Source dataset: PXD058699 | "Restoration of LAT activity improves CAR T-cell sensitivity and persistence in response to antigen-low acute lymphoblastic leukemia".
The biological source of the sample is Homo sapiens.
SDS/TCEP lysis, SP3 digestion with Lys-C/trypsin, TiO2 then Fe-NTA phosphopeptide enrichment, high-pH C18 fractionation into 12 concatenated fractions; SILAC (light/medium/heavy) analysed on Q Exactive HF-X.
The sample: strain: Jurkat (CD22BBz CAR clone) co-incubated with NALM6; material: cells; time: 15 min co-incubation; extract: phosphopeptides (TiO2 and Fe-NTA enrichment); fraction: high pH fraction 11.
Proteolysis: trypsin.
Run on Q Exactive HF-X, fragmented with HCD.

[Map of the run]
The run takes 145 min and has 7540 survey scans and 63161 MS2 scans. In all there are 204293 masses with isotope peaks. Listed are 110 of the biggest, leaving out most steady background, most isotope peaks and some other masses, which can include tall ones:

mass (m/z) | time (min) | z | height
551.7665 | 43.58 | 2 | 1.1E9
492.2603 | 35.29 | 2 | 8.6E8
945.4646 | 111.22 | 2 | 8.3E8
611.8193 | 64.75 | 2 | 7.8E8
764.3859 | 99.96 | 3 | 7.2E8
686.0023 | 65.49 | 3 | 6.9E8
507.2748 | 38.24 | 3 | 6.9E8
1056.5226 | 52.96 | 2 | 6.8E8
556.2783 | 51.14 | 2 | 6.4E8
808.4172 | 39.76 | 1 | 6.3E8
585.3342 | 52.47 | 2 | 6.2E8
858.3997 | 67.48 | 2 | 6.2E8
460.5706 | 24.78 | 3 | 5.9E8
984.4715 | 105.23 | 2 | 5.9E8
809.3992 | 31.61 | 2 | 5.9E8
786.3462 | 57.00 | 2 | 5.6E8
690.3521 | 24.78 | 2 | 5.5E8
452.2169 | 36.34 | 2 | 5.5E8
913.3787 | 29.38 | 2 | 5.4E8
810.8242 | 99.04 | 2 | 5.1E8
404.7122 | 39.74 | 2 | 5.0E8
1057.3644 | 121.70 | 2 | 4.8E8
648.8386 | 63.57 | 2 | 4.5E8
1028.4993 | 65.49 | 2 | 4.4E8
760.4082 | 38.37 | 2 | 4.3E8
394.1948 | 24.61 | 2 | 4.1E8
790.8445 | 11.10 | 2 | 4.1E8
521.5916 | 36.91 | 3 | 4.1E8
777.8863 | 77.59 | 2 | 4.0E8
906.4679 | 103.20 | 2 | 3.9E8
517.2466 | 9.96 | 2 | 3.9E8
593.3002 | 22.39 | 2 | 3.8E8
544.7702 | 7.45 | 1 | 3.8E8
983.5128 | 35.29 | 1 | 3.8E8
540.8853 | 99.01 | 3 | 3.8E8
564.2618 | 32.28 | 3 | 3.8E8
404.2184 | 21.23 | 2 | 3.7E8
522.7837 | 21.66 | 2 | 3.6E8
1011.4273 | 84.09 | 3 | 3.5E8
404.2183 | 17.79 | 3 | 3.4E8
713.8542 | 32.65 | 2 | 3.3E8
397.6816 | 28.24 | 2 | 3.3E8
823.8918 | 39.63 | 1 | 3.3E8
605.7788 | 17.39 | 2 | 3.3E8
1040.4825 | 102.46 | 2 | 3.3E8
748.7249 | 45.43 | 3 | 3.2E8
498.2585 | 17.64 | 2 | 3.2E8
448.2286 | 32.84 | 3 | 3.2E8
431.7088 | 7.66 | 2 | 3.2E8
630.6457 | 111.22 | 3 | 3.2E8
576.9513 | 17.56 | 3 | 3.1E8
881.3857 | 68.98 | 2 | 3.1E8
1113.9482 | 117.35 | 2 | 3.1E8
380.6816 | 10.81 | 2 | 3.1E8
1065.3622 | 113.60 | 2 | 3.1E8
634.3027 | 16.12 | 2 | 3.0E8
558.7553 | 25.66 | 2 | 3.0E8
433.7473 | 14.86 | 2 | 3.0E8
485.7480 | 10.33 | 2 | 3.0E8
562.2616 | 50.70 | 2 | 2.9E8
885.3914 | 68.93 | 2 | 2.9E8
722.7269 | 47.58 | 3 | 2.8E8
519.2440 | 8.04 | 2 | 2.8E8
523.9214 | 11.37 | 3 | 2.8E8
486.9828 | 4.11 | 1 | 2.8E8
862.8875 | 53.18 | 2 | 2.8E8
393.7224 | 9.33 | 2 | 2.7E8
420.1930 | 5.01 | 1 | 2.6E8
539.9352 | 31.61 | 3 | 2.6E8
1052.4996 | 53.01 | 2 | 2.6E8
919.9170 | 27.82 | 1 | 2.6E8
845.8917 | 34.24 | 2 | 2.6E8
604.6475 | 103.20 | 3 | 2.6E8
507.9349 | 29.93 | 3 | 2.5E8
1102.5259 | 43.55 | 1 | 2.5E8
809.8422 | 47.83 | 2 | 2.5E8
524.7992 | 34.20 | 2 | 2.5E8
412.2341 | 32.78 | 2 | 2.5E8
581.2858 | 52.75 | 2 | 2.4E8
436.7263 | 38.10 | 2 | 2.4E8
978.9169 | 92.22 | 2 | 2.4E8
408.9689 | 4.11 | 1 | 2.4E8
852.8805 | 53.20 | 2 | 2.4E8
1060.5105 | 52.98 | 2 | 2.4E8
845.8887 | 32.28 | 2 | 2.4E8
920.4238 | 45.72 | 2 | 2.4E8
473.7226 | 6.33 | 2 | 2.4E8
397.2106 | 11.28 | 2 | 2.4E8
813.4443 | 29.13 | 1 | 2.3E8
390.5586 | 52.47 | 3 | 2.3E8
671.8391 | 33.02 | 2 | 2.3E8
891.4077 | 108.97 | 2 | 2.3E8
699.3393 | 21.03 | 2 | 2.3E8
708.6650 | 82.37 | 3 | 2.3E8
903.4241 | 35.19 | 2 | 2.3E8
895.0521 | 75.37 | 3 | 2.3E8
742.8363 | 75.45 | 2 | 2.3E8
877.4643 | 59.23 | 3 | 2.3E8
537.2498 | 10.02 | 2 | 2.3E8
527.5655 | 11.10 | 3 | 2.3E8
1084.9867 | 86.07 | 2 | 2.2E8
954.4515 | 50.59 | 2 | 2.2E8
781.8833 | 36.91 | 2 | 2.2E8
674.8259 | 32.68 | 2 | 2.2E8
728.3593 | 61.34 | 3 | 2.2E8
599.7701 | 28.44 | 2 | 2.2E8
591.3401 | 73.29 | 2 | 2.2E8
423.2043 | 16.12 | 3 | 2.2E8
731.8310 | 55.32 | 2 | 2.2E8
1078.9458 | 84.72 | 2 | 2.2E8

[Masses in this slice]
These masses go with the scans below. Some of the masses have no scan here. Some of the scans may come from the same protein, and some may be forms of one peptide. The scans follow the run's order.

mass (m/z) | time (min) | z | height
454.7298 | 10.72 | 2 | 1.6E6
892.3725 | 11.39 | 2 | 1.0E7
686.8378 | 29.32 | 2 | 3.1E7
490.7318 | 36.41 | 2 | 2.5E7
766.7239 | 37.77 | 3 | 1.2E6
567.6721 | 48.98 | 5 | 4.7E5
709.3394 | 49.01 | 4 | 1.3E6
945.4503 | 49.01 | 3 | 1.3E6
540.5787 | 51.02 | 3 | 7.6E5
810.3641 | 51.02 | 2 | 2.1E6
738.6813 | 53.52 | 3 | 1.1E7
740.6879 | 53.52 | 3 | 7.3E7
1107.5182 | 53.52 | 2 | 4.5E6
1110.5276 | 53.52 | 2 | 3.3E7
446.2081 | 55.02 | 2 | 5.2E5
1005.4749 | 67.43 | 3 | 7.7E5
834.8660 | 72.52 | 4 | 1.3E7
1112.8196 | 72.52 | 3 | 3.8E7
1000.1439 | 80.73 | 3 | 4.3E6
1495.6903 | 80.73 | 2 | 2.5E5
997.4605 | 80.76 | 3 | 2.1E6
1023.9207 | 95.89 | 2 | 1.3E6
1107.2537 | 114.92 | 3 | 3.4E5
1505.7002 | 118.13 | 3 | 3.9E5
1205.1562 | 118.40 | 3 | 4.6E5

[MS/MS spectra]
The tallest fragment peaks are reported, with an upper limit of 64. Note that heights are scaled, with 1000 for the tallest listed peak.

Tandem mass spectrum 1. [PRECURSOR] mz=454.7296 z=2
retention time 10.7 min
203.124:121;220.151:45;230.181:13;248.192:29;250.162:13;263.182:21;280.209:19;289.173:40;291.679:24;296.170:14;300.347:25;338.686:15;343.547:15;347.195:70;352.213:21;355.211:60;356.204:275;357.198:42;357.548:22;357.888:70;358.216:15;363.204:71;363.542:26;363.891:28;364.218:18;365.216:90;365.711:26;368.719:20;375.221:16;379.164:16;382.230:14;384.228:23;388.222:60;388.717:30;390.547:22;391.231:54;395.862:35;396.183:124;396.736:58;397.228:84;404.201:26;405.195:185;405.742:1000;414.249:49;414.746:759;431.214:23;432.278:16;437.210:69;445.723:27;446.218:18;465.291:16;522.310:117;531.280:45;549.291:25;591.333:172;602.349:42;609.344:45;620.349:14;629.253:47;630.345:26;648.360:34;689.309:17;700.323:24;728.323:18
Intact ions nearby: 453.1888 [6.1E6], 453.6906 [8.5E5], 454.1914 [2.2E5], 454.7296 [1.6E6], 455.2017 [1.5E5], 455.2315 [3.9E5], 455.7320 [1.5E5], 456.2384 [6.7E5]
What each peak is: 280.209 y2 +VR(+6), 465.291 y4 +GQ, 522.310 y5 +G, 689.309 y6 +S(ph), 220.151 b2 +GR(+6), 629.253 b6, 728.323 b7 +V, 263.182 y2-NH3, 591.333 y6-H3PO4, 296.170 y6-H3PO4(2+), 203.124 b2-NH3, 289.173 b3-H3PO4, 531.280 b6-H3PO4, 630.345 b7-H3PO4, 700.323 a7, 405.742 precursor-H3PO4(2+), 445.723 precursor-H2O(2+), 446.218 precursor-NH3(2+)
What it could be:
- GR(+6)S(ph)GGQVR(+6) [99%]

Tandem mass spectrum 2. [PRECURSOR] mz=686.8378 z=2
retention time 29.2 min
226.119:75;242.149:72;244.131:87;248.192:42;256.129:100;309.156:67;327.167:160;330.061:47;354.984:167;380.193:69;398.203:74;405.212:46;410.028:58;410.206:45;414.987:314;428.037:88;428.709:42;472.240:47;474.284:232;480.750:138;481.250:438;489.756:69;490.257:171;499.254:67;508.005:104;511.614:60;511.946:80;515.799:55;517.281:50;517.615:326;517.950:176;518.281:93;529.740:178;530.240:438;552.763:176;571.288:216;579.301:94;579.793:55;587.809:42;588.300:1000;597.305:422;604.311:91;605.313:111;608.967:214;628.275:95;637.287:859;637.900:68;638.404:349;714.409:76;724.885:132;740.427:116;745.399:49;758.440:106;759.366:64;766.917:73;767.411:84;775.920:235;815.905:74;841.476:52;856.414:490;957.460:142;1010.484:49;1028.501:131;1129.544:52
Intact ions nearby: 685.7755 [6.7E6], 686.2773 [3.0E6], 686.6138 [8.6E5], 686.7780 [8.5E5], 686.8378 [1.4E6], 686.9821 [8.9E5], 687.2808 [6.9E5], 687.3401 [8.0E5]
What each peak is: 248.192 y2 +PK(+4), 759.366 y7, 856.414 y8 +P, 428.709 y8(2+), 957.460 y9 +T, 1028.501 y10 +A, 1129.544 y11 +T, 244.131 b3 +AAT, 758.440 y8-H3PO4, 1010.484 y10-H2O, 226.119 b3-H2O, 327.167 b4-H2O, 398.203 b5-H2O, 499.254 b6-H2O
What it could be:
- AATTATPAATTS(ph)PK(+4) [65%]
- AATTATPAAT(ph)TSPK(+4) [10%]
- AATTATPAATT(ph)SPK(+4) [10%]
Same sequence; the site is what is uncertain.

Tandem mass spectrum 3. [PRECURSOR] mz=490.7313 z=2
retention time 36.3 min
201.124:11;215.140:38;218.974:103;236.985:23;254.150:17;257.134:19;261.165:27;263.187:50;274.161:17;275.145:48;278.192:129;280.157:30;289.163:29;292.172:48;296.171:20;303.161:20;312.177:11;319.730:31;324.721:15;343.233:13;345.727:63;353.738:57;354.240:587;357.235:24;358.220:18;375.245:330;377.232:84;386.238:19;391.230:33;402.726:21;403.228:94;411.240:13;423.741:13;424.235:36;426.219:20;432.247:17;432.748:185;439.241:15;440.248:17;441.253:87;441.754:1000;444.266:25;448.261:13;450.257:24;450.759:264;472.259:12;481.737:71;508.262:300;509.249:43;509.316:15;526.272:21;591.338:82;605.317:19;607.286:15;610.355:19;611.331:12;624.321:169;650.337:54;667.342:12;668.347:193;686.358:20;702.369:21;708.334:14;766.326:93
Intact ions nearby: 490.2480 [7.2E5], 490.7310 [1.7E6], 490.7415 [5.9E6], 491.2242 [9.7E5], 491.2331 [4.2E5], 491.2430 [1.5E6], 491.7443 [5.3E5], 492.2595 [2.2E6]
What each peak is: 278.192 y2 +PR(+6), 766.326 y6, 215.140 b2 +TI, 261.165 y2-NH3, 448.261 y4-H3PO4, 611.331 y5-H3PO4, 668.347 y6-H3PO4, 254.150 b3-H2O
What it could be:
- TIGYTS(ph)PR(+6) [60%]
- TIGYT(ph)SPR(+6) [5%]
Same sequence; the site is what is uncertain.

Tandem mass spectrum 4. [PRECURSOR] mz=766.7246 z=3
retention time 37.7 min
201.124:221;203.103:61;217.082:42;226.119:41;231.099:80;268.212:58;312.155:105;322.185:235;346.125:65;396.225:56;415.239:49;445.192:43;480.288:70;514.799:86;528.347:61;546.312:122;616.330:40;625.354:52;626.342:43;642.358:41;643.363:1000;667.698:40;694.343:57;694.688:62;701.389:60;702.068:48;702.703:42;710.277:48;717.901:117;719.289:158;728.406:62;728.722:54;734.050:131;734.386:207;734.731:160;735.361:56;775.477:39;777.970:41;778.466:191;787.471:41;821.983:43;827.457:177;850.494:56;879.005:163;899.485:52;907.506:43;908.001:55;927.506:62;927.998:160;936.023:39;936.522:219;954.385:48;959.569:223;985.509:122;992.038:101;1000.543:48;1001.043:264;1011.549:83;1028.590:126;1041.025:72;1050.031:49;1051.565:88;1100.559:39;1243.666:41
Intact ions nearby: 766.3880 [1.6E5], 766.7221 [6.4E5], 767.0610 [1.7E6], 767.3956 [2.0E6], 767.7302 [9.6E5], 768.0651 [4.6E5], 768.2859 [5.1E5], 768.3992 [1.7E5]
What each peak is: 546.312 y5, 643.363 y6 +P, 322.185 y6(2+), 775.477 y7 +K(+4), 959.569 y9 +PS, 480.288 y9(2+), 827.457 y15(2+), 899.485 y17(2+) +GS, 927.998 y18(2+) +G, 201.124 b2 +VT, 626.342 y6-NH3, 1028.590 y10-H3PO4, 514.799 y10-H3PO4(2+), 778.466 y15-H3PO4(2+), 821.983 y16-H3PO4(2+), 850.494 y17-H3PO4(2+), 879.005 y18-H3PO4(2+), 936.023 y19-H3PO4(2+), 1000.543 y20-H3PO4(2+), 1041.025 y20-NH3(2+), 312.155 b3-H2O, 203.103 int TE-CO, 226.119 int PQ, 231.099 int TE, 396.225 int PQGI, 528.347 int PQGIK(+4)
What it could be:
- VTENGGSPQGIK(+4)S(ph)PSK(+4)PPGPNR(+6) [90%]

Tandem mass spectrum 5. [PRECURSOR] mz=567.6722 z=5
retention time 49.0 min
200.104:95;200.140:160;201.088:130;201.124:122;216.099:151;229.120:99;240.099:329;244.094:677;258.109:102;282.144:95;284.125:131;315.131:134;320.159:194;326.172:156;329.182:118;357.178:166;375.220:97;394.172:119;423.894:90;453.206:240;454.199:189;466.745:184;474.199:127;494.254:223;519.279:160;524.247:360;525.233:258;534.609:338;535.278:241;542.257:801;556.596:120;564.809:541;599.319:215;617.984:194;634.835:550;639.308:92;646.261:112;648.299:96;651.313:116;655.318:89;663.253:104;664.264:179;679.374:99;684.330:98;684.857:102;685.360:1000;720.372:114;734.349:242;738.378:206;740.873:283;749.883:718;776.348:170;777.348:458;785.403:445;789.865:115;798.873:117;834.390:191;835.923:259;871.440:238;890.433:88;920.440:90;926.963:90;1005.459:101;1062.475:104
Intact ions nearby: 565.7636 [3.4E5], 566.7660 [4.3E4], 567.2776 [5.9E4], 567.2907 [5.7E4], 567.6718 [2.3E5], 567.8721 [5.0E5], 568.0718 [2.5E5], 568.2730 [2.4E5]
What each peak is: 375.220 y3 +HGR(+6), 466.745 y7(2+), 564.809 y9(2+) +PV, 648.299 y10(2+) +S(ph), 734.349 y12(2+) +TA, 798.873 y13(2+) +E, 834.390 y14(2+) +A, 556.596 y14(3+), 920.440 y16(2+) +AT, 542.257 b6, 639.308 b7 +P, 738.378 b8 +V, 599.319 y10-H3PO4(2+), 634.835 y11-H3PO4(2+), 685.360 y12-H3PO4(2+), 749.883 y13-H3PO4(2+), 789.865 y13-H2O(2+), 785.403 y14-H3PO4(2+), 835.923 y15-H3PO4(2+), 871.440 y16-H3PO4(2+), 282.144 b3-NH3, 453.206 b5-H2O, 454.199 b5-NH3, 524.247 b6-H2O, 525.233 b6-NH3, 720.372 b8-H2O, 200.140 a2, 200.104 int QA, 201.088 int AE, 201.124 int VE-CO, 229.120 int VE, 240.099 int EQ-H2O, 244.094 int AGD, 258.109 int EQ, 284.125 int DAP, 315.131 int AGDA, 326.172 int PVE, 357.178 int VEQ
What it could be:
- QVAGDAPVEQATAETAS(ph)PVHR(+6)EEHGR(+6) [99%]

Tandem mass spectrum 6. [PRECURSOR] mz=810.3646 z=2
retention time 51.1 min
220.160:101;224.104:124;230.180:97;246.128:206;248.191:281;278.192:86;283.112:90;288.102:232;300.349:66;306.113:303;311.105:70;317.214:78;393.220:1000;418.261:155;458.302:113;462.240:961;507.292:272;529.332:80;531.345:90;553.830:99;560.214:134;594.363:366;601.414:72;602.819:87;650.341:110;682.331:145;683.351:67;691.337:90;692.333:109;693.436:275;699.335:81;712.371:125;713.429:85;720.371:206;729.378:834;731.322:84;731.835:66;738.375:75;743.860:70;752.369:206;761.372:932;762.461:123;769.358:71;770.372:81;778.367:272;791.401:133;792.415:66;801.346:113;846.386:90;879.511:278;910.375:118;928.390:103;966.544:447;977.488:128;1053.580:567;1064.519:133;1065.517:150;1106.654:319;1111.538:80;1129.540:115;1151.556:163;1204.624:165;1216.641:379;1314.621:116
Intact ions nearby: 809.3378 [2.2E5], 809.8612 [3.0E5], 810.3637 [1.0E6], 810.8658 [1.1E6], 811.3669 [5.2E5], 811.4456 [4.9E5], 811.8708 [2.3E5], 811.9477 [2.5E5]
What each peak is: 393.220 y3 +PDR(+6), 560.214 y4 +S(ph), 692.333 y5 +K(+4), 791.401 y6 +V, 977.488 y7 +W, 1064.519 y8 +S, 1151.556 y9 +S, 1314.621 y10 +Y, 731.322 y11(2+) +M(ox), 306.113 b3 +GTM(ox), 928.390 b8, 462.240 y4-H3PO4, 594.363 y5-H3PO4, 693.436 y6-H3PO4, 879.511 y7-H3PO4, 966.544 y8-H3PO4, 1053.580 y9-H3PO4, 1216.641 y10-H3PO4, 682.331 y11-H3PO4(2+), 699.335 y11-CH4SO(2+), 288.102 b3-H2O, 910.375 b8-H2O, 1129.540 b10-H3PO4, 761.372 precursor-H3PO4(2+), 778.367 precursor-CH4SO(2+), 801.346 precursor-H2O(2+), 283.112 int M(ox)Y-CO, 311.105 int M(ox)Y, 1065.517 y8 13C
What it could be:
- GTM(ox)YSSWVK(+4)S(ph)PDR(+6) [99%]

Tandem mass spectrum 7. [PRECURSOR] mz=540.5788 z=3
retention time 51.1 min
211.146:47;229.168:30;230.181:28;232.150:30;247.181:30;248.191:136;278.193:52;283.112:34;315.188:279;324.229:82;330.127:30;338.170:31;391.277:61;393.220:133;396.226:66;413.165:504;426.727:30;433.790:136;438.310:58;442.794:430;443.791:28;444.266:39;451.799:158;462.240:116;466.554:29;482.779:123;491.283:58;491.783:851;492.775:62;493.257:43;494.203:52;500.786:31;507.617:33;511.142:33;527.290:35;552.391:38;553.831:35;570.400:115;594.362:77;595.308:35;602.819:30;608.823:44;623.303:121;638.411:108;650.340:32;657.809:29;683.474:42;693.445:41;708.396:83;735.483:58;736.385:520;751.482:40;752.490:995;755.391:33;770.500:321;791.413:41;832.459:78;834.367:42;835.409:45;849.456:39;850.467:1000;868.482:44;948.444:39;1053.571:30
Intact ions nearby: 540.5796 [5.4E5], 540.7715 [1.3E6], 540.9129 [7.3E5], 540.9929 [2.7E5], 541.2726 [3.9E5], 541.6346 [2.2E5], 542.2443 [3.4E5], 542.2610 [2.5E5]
What each peak is: 393.220 y3 +PDR(+6), 791.413 y6 +VK(+4)S(ph), 657.809 y10(2+), 462.240 y4-H3PO4, 594.362 y5-H3PO4, 1053.571 y9-H3PO4, 527.290 y9-H3PO4(2+), 608.823 y10-H3PO4(2+)
What it could be:
- GTM(ox)YSSWVK(+4)S(ph)PDR(+6) [90%]

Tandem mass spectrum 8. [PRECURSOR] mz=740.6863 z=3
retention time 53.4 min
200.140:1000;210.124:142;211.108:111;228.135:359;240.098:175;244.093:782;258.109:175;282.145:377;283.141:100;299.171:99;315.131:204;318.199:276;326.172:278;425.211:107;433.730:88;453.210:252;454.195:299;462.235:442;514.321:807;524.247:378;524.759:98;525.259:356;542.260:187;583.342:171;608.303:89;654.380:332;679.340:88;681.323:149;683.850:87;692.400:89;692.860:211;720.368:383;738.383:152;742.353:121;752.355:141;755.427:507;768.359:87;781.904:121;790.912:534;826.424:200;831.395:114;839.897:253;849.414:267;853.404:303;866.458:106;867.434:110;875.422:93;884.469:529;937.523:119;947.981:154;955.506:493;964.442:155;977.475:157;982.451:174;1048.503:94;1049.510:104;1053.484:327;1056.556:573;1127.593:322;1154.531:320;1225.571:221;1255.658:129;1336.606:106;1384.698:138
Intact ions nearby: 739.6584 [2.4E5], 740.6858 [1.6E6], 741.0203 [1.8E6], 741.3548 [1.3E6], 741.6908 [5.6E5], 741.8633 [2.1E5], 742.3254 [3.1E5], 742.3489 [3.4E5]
What each peak is: 318.199 y2 +HR(+6), 514.321 y4 +PV, 681.323 y5 +S(ph), 752.355 y6 +A, 853.404 y7 +T, 982.451 y8 +E, 1053.484 y9 +A, 1154.531 y10 +T, 1225.571 y11 +A, 839.897 y15(2+), 875.422 y16(2+) +A, 228.135 b2 +QV, 299.171 b3 +A, 542.260 b6 +GDA, 738.383 b8 +PV, 867.434 b9 +E, 583.342 y5-H3PO4, 654.380 y6-H3PO4, 755.427 y7-H3PO4, 884.469 y8-H3PO4, 964.442 y8-H2O, 955.506 y9-H3PO4, 1056.556 y10-H3PO4, 1127.593 y11-H3PO4, 1255.658 y12-H3PO4, 1336.606 y12-NH3, 1384.698 y13-H3PO4, 692.860 y13-H3PO4(2+), 790.912 y15-H3PO4(2+), 831.395 y15-NH3(2+), 826.424 y16-H3PO4(2+), 947.981 y19-H3PO4(2+), 210.124 b2-H2O, 211.108 b2-NH3, 282.145 b3-NH3, 453.210 b5-H2O, 454.195 b5-NH3, 524.247 b6-H2O, 720.368 b8-H2O, 849.414 b9-H2O, 977.475 b10-H2O, 1048.503 b11-H2O, 200.140 a2, 240.098 int EQ-H2O, 244.093 int AGD, 258.109 int EQ, 315.131 int AGDA, 326.172 int PVE, 1049.510 b11-H2O 13C
What it could be:
- QVAGDAPVEQATAETAS(ph)PVHR(+6) [99%]

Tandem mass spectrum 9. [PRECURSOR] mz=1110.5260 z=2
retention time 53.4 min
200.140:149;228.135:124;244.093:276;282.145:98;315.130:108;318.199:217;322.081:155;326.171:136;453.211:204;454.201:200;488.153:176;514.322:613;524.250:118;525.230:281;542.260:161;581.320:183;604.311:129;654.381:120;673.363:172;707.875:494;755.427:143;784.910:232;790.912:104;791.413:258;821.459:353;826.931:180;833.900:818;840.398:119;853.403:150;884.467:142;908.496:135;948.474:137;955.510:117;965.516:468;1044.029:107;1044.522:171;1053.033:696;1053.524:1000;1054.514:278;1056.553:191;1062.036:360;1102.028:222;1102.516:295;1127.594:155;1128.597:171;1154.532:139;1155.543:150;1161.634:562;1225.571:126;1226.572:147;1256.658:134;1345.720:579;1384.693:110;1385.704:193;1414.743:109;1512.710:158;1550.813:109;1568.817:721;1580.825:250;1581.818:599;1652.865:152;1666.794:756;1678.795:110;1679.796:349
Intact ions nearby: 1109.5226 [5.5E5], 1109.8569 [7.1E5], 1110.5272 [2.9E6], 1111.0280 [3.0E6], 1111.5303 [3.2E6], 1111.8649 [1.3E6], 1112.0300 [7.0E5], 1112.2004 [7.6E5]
The same neutral mass as scan 8, in a different charge state and at about the same time. The peaks in common include that scan's b2, b6, y2, y4, y7, y10 and y11.
What each peak is: 318.199 y2 +HR(+6), 514.322 y4 +PV, 853.403 y7 +TAS(ph), 1154.532 y10 +TAE, 1225.571 y11 +A, 1678.795 y15, 228.135 b2 +QV, 542.260 b6, 654.381 y6-H3PO4, 755.427 y7-H3PO4, 884.467 y8-H3PO4, 955.510 y9-H3PO4, 1056.553 y10-H3PO4, 1127.594 y11-H3PO4, 1384.693 y13-H3PO4, 1580.825 y15-H3PO4, 790.912 y15-H3PO4(2+), 282.145 b3-NH3, 453.211 b5-H2O, 524.250 b6-H2O, 525.230 b6-NH3, 200.140 a2, 244.093 int AGD, 315.130 int AGDA, 326.171 int PVE, 1128.597 y11-H3PO4 13C, 1155.543 y10 13C, 1226.572 y11 13C
What it could be:
- QVAGDAPVEQATAETAS(ph)PVHR(+6) [99%]

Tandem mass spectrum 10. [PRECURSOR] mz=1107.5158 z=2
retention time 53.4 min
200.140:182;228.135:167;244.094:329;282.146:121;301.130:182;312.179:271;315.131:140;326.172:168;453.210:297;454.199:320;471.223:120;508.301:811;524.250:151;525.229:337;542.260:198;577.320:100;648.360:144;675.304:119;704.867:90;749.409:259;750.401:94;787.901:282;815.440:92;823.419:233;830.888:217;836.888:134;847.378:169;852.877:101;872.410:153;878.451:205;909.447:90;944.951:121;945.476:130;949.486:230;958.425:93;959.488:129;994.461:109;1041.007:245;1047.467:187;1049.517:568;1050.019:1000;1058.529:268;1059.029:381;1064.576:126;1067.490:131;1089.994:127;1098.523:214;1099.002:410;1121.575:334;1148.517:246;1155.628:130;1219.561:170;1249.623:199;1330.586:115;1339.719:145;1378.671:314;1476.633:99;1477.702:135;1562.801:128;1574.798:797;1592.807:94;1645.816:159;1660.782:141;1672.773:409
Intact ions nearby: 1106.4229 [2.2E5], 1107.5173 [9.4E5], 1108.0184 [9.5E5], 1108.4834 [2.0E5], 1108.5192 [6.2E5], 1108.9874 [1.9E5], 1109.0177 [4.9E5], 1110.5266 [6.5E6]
Compared with scan 8, the neutral mass is about 6.02 Da lighter. Shared peaks include scan 8's b2 and b6. Moved by the same mass: scan 8's y2 to 312.179, y4 to 508.301, y5 to 675.304, y7 to 847.378, y9 to 1047.467.
What each peak is: 312.179 y2 +HR, 508.301 y4 +PV, 675.304 y5 +S(ph), 847.378 y7 +TA, 1047.467 y9 +AE, 1148.517 y10 +T, 1219.561 y11 +A, 1476.633 y13 +EQ, 1672.773 y15 +PV, 836.888 y15(2+), 872.410 y16(2+) +A, 958.425 y18(2+) +GD, 228.135 b2 +QV, 471.223 b5 +AGD, 542.260 b6 +A, 577.320 y5-H3PO4, 648.360 y6-H3PO4, 749.409 y7-H3PO4, 878.451 y8-H3PO4, 949.486 y9-H3PO4, 1121.575 y11-H3PO4, 1249.623 y12-H3PO4, 1330.586 y12-NH3, 1378.671 y13-H3PO4, 1574.798 y15-H3PO4, 787.901 y15-H3PO4(2+), 1645.816 y16-H3PO4, 823.419 y16-H3PO4(2+), 909.447 y18-H3PO4(2+), 944.951 y19-H3PO4(2+), 282.146 b3-NH3, 453.210 b5-H2O, 454.199 b5-NH3, 524.250 b6-H2O, 525.229 b6-NH3, 200.140 a2, 1058.529 precursor-H3PO4(2+), 1098.523 precursor-H2O(2+), 1099.002 precursor-NH3(2+), 244.094 int AGD, 315.131 int AGDA, 326.172 int PVE, 1059.029 precursor-H3PO4(2+) 13C
What it could be:
- QVAGDAPVEQATAETAS(ph)PVHR [99%]

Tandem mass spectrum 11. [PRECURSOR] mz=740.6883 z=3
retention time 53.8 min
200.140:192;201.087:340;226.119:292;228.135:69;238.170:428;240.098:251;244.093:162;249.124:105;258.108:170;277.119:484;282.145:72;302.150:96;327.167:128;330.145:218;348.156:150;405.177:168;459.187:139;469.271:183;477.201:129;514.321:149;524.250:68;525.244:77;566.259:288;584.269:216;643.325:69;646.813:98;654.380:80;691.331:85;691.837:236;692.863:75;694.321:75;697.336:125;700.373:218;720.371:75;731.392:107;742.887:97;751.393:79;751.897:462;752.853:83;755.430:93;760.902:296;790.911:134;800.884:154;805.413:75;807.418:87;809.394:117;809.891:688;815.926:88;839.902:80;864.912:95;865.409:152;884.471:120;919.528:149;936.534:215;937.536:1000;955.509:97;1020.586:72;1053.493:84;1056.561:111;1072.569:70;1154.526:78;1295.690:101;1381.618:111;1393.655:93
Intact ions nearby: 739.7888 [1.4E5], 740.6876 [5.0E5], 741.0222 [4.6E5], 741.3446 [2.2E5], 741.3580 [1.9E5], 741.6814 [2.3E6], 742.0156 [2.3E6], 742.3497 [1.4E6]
Same neutral mass as scan 9, at another charge and at about the same time. The peaks in common include that scan's b2, y4 and y10.
What each peak is: 514.321 y4, 1053.493 y9, 1154.526 y10 +T, 839.902 y15(2+), 228.135 b2 +QV, 654.380 y6-H3PO4, 755.430 y7-H3PO4, 884.471 y8-H3PO4, 955.509 y9-H3PO4, 1056.561 y10-H3PO4, 790.911 y15-H3PO4(2+), 282.145 b3-NH3, 524.250 b6-H2O, 720.371 b8-H2O, 200.140 a2
What it could be:
- QVAGDAPVEQATAETAS(ph)PVHR(+6) [90%]

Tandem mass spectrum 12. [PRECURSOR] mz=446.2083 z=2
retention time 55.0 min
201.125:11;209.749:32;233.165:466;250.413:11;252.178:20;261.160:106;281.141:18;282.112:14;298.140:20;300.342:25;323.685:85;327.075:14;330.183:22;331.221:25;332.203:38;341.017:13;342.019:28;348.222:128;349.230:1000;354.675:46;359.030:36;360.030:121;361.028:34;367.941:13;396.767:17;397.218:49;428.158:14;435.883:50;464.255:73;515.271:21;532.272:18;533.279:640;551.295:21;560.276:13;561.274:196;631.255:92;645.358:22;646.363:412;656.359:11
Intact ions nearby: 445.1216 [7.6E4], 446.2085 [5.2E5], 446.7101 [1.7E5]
What each peak is: 252.178 y2 +AR(+6), 349.230 y3 +P, 464.255 y4 +D, 631.255 y5 +S(ph), 261.160 b2 +FL, 428.158 b3 +S(ph), 331.221 y3-H2O, 332.203 y3-NH3, 533.279 y5-H3PO4, 646.363 y6-H3PO4, 323.685 y6-H3PO4(2+), 330.183 b3-H3PO4, 233.165 a2, 397.218 precursor-H3PO4(2+)
What it could be:
- FLS(ph)DPAR(+6) [99%]

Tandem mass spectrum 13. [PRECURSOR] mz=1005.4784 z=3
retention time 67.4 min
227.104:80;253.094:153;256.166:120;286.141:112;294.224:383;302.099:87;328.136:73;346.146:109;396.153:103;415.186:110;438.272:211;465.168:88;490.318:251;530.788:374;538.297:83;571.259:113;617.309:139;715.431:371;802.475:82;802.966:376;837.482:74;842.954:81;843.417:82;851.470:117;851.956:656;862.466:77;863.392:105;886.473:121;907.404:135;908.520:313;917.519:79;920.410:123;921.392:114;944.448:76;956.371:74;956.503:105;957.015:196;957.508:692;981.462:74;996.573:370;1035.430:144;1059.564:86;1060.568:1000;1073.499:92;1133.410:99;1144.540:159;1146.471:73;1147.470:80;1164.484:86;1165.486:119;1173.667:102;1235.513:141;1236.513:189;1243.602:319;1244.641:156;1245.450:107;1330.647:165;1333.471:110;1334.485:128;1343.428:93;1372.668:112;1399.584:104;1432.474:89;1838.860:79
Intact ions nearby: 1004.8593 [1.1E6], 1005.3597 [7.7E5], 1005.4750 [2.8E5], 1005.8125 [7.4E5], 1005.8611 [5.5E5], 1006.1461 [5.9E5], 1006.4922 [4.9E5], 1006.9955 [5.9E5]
What each peak is: 490.318 y4, 715.431 y6 +PQ, 862.466 y7 +M(ox), 1060.568 y9 +PT, 530.788 y9(2+), 1173.667 y10 +I, 617.309 b5, 843.417 b7 +PE, 944.448 b8 +T, 1073.499 b9 +E, 1144.540 b10 +A, 1243.602 b11 +V, 1330.647 b12 +S, 921.392 b16(2+), 996.573 y9-CH4SO, 328.136 int PTM(ox)-H2O, 346.146 int PTM(ox), 571.259 int PTM(ox)PQ
What it could be:
- K(+4)EEPEPETEAVSSS(ph)QEIPTM(ox)PQPIEK(+4) [50%]
- K(+4)EEPEPETEAVSS(ph)SQEIPTM(ox)PQPIEK(+4) [30%]
- K(+4)EEPEPETEAVS(ph)SSQEIPTM(ox)PQPIEK(+4) [5%]
Same sequence; the site is what is uncertain.

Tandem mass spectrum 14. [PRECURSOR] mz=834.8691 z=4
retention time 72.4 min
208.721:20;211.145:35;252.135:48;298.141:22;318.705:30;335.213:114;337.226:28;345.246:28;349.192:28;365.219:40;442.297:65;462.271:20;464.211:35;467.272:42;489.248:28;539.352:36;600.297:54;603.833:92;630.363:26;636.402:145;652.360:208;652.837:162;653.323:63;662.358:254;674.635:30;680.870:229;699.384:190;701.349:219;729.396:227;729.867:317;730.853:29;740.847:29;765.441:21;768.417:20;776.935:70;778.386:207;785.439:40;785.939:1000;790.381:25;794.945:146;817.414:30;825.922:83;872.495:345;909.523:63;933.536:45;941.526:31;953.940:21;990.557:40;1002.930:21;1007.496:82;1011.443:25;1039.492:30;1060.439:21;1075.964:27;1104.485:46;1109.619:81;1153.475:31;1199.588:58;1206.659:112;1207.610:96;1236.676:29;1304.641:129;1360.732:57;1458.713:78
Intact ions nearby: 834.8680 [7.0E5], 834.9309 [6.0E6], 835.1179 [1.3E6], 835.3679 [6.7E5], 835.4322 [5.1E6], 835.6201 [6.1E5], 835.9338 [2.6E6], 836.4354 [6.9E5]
What each peak is: 345.246 y3 +PPK(+4), 442.297 y4 +P, 539.352 y5 +P, 636.402 y6 +P, 318.705 y6(2+), 765.441 y7 +E, 933.536 y9 +PA, 467.272 y9(2+), 990.557 y10 +G, 349.192 b3 +R(+6)AD, 1199.588 b10, 600.297 b10(2+), 730.853 y14-H2O(2+), 790.381 b7-NH3, 740.847 b13-H3PO4(2+), 1002.930 b17-H3PO4(2+), 1060.439 b18-H3PO4(2+), 1153.475 b20-H3PO4(2+)
What it could be:
- R(+6)ADDFPVR(+6)DDPS(ph)DVT(ph)DEDEGPAEPPPPPK(+4) [90%]

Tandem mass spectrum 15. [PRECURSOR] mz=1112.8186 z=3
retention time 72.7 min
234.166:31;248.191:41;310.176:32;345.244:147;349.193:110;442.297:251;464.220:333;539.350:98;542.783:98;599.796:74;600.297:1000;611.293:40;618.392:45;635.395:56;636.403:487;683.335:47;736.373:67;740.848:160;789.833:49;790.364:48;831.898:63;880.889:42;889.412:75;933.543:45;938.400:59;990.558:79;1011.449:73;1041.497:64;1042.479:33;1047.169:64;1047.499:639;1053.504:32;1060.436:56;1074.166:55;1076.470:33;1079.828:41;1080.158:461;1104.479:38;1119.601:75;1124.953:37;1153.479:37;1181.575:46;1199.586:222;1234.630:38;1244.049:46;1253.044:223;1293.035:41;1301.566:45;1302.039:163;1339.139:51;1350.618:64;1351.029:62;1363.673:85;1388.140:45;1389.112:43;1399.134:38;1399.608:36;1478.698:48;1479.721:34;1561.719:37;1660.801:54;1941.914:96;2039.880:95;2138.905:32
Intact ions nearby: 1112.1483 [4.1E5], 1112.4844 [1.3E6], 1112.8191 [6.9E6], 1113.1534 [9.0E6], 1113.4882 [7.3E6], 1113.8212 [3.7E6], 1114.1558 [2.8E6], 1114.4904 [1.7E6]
Same neutral mass as scan 14, in a different charge state and at about the same time. Shared peaks include scan 14's b10, b10(2+), y3, y4, y5, y6, y9 and y10.
What each peak is: 248.191 y2 +PK(+4), 345.244 y3 +P, 442.297 y4 +P, 539.350 y5 +P, 636.403 y6 +P, 933.543 y9 +PAE, 990.558 y10 +G, 1119.601 y11 +E, 1234.630 y12 +D, 1363.673 y13 +E, 1478.698 y14 +D, 234.166 b2 +R(+6)A, 349.193 b3 +D, 464.220 b4 +D, 611.293 b5 +F, 542.783 b9(2+), 1199.586 b10 +D, 600.297 b10(2+), 789.833 b13(2+) +PS(ph)D, 1351.029 b23(2+), 1660.801 y16-H3PO4, 2039.880 y19-H3PO4, 1181.575 b10-H2O, 683.335 b12-H3PO4(2+), 740.848 b13-H3PO4(2+), 880.889 b15-H3PO4(2+), 938.400 b16-H3PO4(2+), 1060.436 b18-H3PO4(2+), 1124.953 b19-H3PO4(2+), 1153.479 b20-H3PO4(2+), 1302.039 b23-H3PO4(2+), 1080.158 precursor-H3PO4(3+)
What it could be:
- R(+6)ADDFPVR(+6)DDPS(ph)DVT(ph)DEDEGPAEPPPPPK(+4) [99%]

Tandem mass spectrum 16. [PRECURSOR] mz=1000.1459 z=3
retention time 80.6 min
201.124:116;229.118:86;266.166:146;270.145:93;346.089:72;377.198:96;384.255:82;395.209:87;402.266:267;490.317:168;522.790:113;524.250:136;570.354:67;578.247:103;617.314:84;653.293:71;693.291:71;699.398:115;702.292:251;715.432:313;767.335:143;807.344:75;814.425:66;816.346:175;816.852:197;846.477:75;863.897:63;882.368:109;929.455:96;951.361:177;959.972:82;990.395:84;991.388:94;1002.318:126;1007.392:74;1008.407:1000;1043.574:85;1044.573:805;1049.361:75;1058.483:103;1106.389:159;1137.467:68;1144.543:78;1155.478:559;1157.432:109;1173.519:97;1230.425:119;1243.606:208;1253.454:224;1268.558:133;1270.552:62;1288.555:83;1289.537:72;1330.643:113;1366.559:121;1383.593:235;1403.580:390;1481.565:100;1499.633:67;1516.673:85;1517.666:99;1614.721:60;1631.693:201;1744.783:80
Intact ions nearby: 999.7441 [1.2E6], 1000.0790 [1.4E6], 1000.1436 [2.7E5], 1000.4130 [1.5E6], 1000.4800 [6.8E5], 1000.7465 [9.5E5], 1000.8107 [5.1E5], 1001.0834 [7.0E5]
What each peak is: 490.317 y4, 715.432 y6 +PQ, 846.477 y7 +M, 1044.573 y9 +PT, 522.790 y9(2+), 617.314 b5, 1144.543 b10, 1243.606 b11 +V, 1330.643 b12 +S, 1614.721 b15-H3PO4
What it could be:
- K(+4)EEPEPETEAVSSS(ph)QEIPTMPQPIEK(+4) [50%]
- K(+4)EEPEPETEAVSS(ph)SQEIPTMPQPIEK(+4) [35%]
Same sequence; the site is what is uncertain.

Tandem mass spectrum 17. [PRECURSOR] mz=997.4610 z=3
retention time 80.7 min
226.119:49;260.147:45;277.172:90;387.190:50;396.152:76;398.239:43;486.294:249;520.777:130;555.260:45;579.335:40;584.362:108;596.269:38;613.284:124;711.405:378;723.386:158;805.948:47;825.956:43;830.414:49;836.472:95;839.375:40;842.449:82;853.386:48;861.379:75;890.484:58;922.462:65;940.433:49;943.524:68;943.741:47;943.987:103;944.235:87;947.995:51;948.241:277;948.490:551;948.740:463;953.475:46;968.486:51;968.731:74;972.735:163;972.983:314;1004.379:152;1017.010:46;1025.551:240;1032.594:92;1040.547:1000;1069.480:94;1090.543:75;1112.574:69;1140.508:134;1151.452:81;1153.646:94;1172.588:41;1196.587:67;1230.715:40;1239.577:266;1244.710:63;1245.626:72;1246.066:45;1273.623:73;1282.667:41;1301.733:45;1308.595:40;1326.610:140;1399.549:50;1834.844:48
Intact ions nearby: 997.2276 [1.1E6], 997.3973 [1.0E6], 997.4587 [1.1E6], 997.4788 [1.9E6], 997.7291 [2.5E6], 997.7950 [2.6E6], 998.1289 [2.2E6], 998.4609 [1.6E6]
What each peak is: 486.294 y4, 711.405 y6 +PQ, 842.449 y7 +M, 1040.547 y9 +PT, 520.777 y9(2+), 1282.667 y11 +EI, 387.190 b3 +KEE, 613.284 b5 +PE, 839.375 b7 +PE, 940.433 b8 +T, 1069.480 b9 +E, 1140.508 b10 +A, 1239.577 b11 +V, 1326.610 b12 +S, 1308.595 b12-H2O, 555.260 int PTMPQ
What it could be:
- KEEPEPETEAVSSS(ph)QEIPTMPQPIEK [55%]
- KEEPEPETEAVSS(ph)SQEIPTMPQPIEK [40%]
Same sequence; the site is what is uncertain.

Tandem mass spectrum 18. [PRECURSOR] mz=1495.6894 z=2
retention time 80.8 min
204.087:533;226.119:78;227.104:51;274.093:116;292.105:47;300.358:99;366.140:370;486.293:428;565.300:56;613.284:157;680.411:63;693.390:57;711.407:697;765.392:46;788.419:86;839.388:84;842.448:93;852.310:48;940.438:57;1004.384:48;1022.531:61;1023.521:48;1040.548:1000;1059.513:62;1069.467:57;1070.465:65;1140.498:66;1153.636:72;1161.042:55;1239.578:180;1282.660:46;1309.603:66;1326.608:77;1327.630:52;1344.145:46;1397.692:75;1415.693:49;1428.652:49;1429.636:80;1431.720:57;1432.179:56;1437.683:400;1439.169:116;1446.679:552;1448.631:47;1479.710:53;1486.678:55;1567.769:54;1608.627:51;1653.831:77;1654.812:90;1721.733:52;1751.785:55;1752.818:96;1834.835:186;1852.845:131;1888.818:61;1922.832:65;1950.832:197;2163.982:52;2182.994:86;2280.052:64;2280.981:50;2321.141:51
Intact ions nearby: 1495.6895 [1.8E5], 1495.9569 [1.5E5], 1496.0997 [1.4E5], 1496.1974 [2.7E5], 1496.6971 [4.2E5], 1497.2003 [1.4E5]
What each peak is: 486.293 y4, 711.407 y6 +PQ, 842.448 y7 +M, 1040.548 y9 +PT, 1153.636 y10 +I, 1282.660 y11 +E, 1751.785 y15, 613.284 b5, 839.388 b7 +PE, 940.438 b8 +T, 1069.467 b9 +E, 1140.498 b10 +A, 1239.578 b11 +V, 1326.608 b12 +S, 1950.832 b17, 693.390 y6-H2O, 1022.531 y9-H2O, 1023.521 y9-NH3, 1653.831 y15-H3PO4, 1852.845 b17-H3PO4, 1922.832 a17, 1486.678 precursor-H2O(2+), 226.119 int PQ, 227.104 int EP, 565.300 int PQPIE, 1070.465 b9 13C
What it could be:
- KEEPEPETEAVSSS(ph)QEIPTMPQPIEK [55%]
- KEEPEPETEAVSS(ph)SQEIPTMPQPIEK [40%]
Same sequence; the site is what is uncertain.

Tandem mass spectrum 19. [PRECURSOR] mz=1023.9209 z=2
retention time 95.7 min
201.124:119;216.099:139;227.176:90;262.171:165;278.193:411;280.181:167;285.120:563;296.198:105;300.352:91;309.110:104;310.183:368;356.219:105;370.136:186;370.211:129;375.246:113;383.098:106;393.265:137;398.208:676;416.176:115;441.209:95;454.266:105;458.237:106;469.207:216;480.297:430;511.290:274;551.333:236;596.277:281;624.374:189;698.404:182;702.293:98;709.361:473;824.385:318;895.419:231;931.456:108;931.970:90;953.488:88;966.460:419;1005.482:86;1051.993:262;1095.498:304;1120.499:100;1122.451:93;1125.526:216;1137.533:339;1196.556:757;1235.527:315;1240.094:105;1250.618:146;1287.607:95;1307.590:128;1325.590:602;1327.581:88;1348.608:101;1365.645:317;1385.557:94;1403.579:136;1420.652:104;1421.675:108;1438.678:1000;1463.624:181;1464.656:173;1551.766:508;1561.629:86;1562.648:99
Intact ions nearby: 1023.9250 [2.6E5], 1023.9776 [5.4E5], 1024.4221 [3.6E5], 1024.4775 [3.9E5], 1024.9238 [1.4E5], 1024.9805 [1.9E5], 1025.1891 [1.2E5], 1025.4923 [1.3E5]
What each peak is: 280.181 y2 +EK(+4), 393.265 y3 +I, 480.297 y4 +S, 551.333 y5 +A, 698.404 y6 +F, 262.171 y2-H2O, 953.488 y9-H3PO4, 1120.499 y10-H3PO4, 1348.608 y12-H3PO4, 1463.624 y13-H3PO4, 370.136 b5-NH3, 469.207 b6-NH3
What it could be:
- ANSGGVDLDS(ph)S(ph)GEFASIEK(+4) [99%]

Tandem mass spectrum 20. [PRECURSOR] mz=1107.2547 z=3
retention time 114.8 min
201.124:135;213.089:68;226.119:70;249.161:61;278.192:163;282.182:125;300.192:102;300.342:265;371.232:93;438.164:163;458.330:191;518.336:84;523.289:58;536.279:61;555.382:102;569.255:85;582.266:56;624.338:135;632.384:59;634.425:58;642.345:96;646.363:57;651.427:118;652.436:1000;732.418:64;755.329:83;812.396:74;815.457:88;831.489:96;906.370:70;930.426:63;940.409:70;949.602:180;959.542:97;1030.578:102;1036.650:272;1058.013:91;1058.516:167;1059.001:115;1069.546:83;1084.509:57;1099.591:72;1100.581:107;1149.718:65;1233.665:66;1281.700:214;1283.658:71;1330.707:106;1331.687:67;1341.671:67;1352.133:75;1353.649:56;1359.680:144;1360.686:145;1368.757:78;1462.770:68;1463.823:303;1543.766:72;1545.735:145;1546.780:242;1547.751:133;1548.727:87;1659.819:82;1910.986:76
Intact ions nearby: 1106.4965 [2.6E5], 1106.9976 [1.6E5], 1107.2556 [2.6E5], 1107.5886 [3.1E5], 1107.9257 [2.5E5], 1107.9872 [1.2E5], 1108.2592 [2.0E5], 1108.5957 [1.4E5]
What each peak is: 458.330 y4, 555.382 y5 +P, 278.192 y5(2+), 652.436 y6 +P, 949.602 y9 +PSL, 1036.650 y10 +S, 1149.718 y11 +I, 1463.823 y14 +PGC(cam), 732.418 y14(2+), 1233.665 y23(2+), 1330.707 y25(2+) +PP, 201.124 b2 +TV, 300.192 b3 +V, 371.232 b4 +A, 646.363 y12-H2O(2+), 1281.700 y25-H3PO4(2+), 282.182 b3-H2O, 642.345 b7-H2O, 518.336 int PPPLI, 632.384 int PPPLIN
What it could be:
- TVVATSTPPPLINAQQAS(ph)PGC(cam)ISPSLPPPPLK(+4) [85%]

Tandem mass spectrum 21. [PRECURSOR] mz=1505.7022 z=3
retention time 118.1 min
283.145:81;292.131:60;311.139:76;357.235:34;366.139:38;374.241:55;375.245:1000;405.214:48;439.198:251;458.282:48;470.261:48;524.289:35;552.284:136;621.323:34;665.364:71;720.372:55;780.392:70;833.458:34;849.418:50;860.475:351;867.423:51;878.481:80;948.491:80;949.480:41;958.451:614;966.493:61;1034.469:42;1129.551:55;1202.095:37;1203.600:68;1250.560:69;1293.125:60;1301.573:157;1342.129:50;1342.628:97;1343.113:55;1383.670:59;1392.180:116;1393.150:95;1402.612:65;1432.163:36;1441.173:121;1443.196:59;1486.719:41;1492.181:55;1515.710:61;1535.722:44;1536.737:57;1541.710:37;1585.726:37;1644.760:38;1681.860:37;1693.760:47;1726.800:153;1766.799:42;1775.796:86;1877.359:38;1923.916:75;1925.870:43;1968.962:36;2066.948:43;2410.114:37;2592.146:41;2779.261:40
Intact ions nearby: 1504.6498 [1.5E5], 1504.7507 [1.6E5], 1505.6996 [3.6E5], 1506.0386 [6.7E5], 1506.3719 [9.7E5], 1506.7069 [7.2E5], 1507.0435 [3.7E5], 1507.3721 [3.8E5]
What each peak is: 375.245 y3 +PPR(+6), 958.451 y8, 1301.573 y11 +PMD, 1402.612 y12 +T, 1515.710 y13 +I, 2066.948 y18, 1342.129 y24(2+), 1441.173 y26(2+) +PT, 1585.726 y29(2+) +TST, 1693.760 y31(2+) +SE, 1925.870 y35(2+), 311.139 b2 +FY, 439.198 b3 +Q, 552.284 b4 +L, 665.364 b5 +L, 780.392 b6 +D, 867.423 b7 +S, 966.493 b8 +V, 1129.551 b9 +Y, 1443.196 b26(2+), 357.235 y3-H2O, 458.282 y4-H3PO4, 860.475 y8-H3PO4, 1203.600 y11-H3PO4, 1968.962 y18-H3PO4, 1293.125 y24-H3PO4(2+), 1392.180 y26-H3PO4(2+), 1432.163 y26-H2O(2+), 1536.737 y29-H3PO4(2+), 1644.760 y31-H3PO4(2+), 1766.799 y32-NH3(2+), 849.418 b7-H2O, 948.491 b8-H2O, 949.480 b8-NH3, 1383.670 b25-H2O(2+), 1492.181 b27-NH3(2+), 283.145 a2, 524.289 a4, 292.131 int YQ, 405.214 int YQL, 470.261 int QLLD, 1342.628 y24(2+) 13C
What it could be:
- FYQLLDSVYSETSTPTPSPYATPTHTDITPMDPSFAT(ph)PPR(+6) [85%]

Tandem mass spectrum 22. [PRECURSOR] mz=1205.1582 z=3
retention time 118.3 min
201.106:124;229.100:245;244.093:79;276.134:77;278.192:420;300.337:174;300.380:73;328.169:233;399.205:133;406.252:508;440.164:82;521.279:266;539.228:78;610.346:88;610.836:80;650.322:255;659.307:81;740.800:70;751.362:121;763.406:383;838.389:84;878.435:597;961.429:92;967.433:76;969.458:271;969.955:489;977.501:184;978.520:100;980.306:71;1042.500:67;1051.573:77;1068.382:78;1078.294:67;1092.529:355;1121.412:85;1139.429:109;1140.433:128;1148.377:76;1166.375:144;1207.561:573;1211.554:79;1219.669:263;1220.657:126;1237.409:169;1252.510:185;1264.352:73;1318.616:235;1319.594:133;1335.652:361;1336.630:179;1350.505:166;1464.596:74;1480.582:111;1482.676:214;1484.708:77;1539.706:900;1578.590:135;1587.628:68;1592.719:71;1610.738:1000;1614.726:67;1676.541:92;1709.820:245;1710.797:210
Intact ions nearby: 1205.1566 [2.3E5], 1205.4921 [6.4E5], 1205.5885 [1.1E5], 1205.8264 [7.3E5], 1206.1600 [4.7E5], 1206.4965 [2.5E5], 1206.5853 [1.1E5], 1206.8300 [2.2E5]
What each peak is: 278.192 y2 +PR(+6), 406.252 y3 +Q, 521.279 y4 +D, 650.322 y5 +E, 763.406 y6 +L, 878.435 y7 +D, 977.501 y8 +V, 1092.529 y9 +D, 1207.561 y10 +D, 1482.676 y12 +FQ, 1539.706 y13 +G, 1610.738 y14 +A, 1709.820 y15 +V, 969.458 y17(2+) +PM, 399.205 b4, 1078.294 b9, 1264.352 b11 +GE, 1676.541 b16, 659.307 y11-H2O(2+), 1592.719 y14-H2O, 980.306 b9-H3PO4, 1166.375 b11-H3PO4, 1237.409 b12-H3PO4, 1350.505 b13-H3PO4, 1578.590 b16-H3PO4, 201.106 int PM-CO, 229.100 int PM, 244.093 int QD, 276.134 int FQ, 328.169 int PMV, 969.955 y17(2+) 13C
What it could be:
- AAQQDS(ph)DS(ph)DGEALGGNPMVAGFQDDVDLEDQPR(+6) [99%]

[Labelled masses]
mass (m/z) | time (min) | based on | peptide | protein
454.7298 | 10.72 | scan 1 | GR(+6)S(ph)GGQVR(+6) | NCBP2
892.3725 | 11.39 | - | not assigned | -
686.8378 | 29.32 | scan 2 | AATTATPAATTS(ph)PK(+4) (site uncertain) | RREB1
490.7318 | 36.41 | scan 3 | TIGYTS(ph)PR(+6) (uncertain) | KMT2E, if the peptide is right
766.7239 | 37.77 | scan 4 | VTENGGSPQGIK(+4)S(ph)PSK(+4)PPGPNR(+6) | RREB1
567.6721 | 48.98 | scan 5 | QVAGDAPVEQATAETAS(ph)PVHR(+6)EEHGR(+6) | RREB1
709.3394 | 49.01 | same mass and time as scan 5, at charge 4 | QVAGDAPVEQATAETAS(ph)PVHR(+6)EEHGR(+6) | RREB1
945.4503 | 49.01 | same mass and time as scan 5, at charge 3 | QVAGDAPVEQATAETAS(ph)PVHR(+6)EEHGR(+6) | RREB1
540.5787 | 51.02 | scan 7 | GTM(ox)YSSWVK(+4)S(ph)PDR(+6) | KMT2E
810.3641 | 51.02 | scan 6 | GTM(ox)YSSWVK(+4)S(ph)PDR(+6) | KMT2E
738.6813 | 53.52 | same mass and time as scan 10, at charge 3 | QVAGDAPVEQATAETAS(ph)PVHR | RREB1
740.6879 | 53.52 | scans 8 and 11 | QVAGDAPVEQATAETAS(ph)PVHR(+6) | RREB1
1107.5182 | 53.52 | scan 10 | QVAGDAPVEQATAETAS(ph)PVHR | RREB1
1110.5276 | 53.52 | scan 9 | QVAGDAPVEQATAETAS(ph)PVHR(+6) | RREB1
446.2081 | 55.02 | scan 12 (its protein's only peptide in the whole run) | FLS(ph)DPAR(+6) | METTL2B (rests on one peptide)
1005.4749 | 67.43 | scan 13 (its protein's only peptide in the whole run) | K(+4)EEPEPETEAVSSS(ph)QEIPTM(ox)PQPIEK(+4) (site uncertain) | ZMYND11 (rests on one peptide)
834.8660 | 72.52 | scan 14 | R(+6)ADDFPVR(+6)DDPS(ph)DVT(ph)DEDEGPAEPPPPPK(+4) | RABL6
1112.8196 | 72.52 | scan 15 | R(+6)ADDFPVR(+6)DDPS(ph)DVT(ph)DEDEGPAEPPPPPK(+4) | RABL6
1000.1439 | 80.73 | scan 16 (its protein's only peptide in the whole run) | K(+4)EEPEPETEAVSSS(ph)QEIPTMPQPIEK(+4) (site uncertain) | ZMYND11 (rests on one peptide)
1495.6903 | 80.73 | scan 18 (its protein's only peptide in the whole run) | KEEPEPETEAVSSS(ph)QEIPTMPQPIEK (site uncertain) | ZMYND11 (rests on one peptide)
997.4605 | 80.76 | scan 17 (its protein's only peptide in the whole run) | KEEPEPETEAVSSS(ph)QEIPTMPQPIEK (site uncertain) | ZMYND11 (rests on one peptide)
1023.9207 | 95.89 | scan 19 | ANSGGVDLDS(ph)S(ph)GEFASIEK(+4) | RREB1
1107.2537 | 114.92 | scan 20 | TVVATSTPPPLINAQQAS(ph)PGC(cam)ISPSLPPPPLK(+4) | RREB1
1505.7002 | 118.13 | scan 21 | FYQLLDSVYSETSTPTPSPYATPTHTDITPMDPSFAT(ph)PPR(+6) | KMT2E
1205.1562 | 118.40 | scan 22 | AAQQDS(ph)DS(ph)DGEALGGNPMVAGFQDDVDLEDQPR(+6) | RABL6

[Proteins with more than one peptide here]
- Scans 2, 4, 5, 8, 9, 10, 11, 19 and 20: 6 peptides of Ras-responsive element-binding protein 1 (RREB1, Q92766). These scans cover residues 30-51, 517-548, 1111-1124, 1165-1183 and 1304-1329 of its 1687 residues.
- Scans 6, 7 and 21: 2 peptides of Inactive histone-lysine N-methyltransferase 2E (KMT2E, Q8IZD2). These scans cover residues 876-915 and 1061-1073 of its 1858 residues. Scan 3 may belong here too.
- Scans 14, 15 and 22: 2 peptides of Rab-like protein 6 (RABL6, Q3YEC7). These scans cover residues 420-452 and 585-613 of its 729 residues.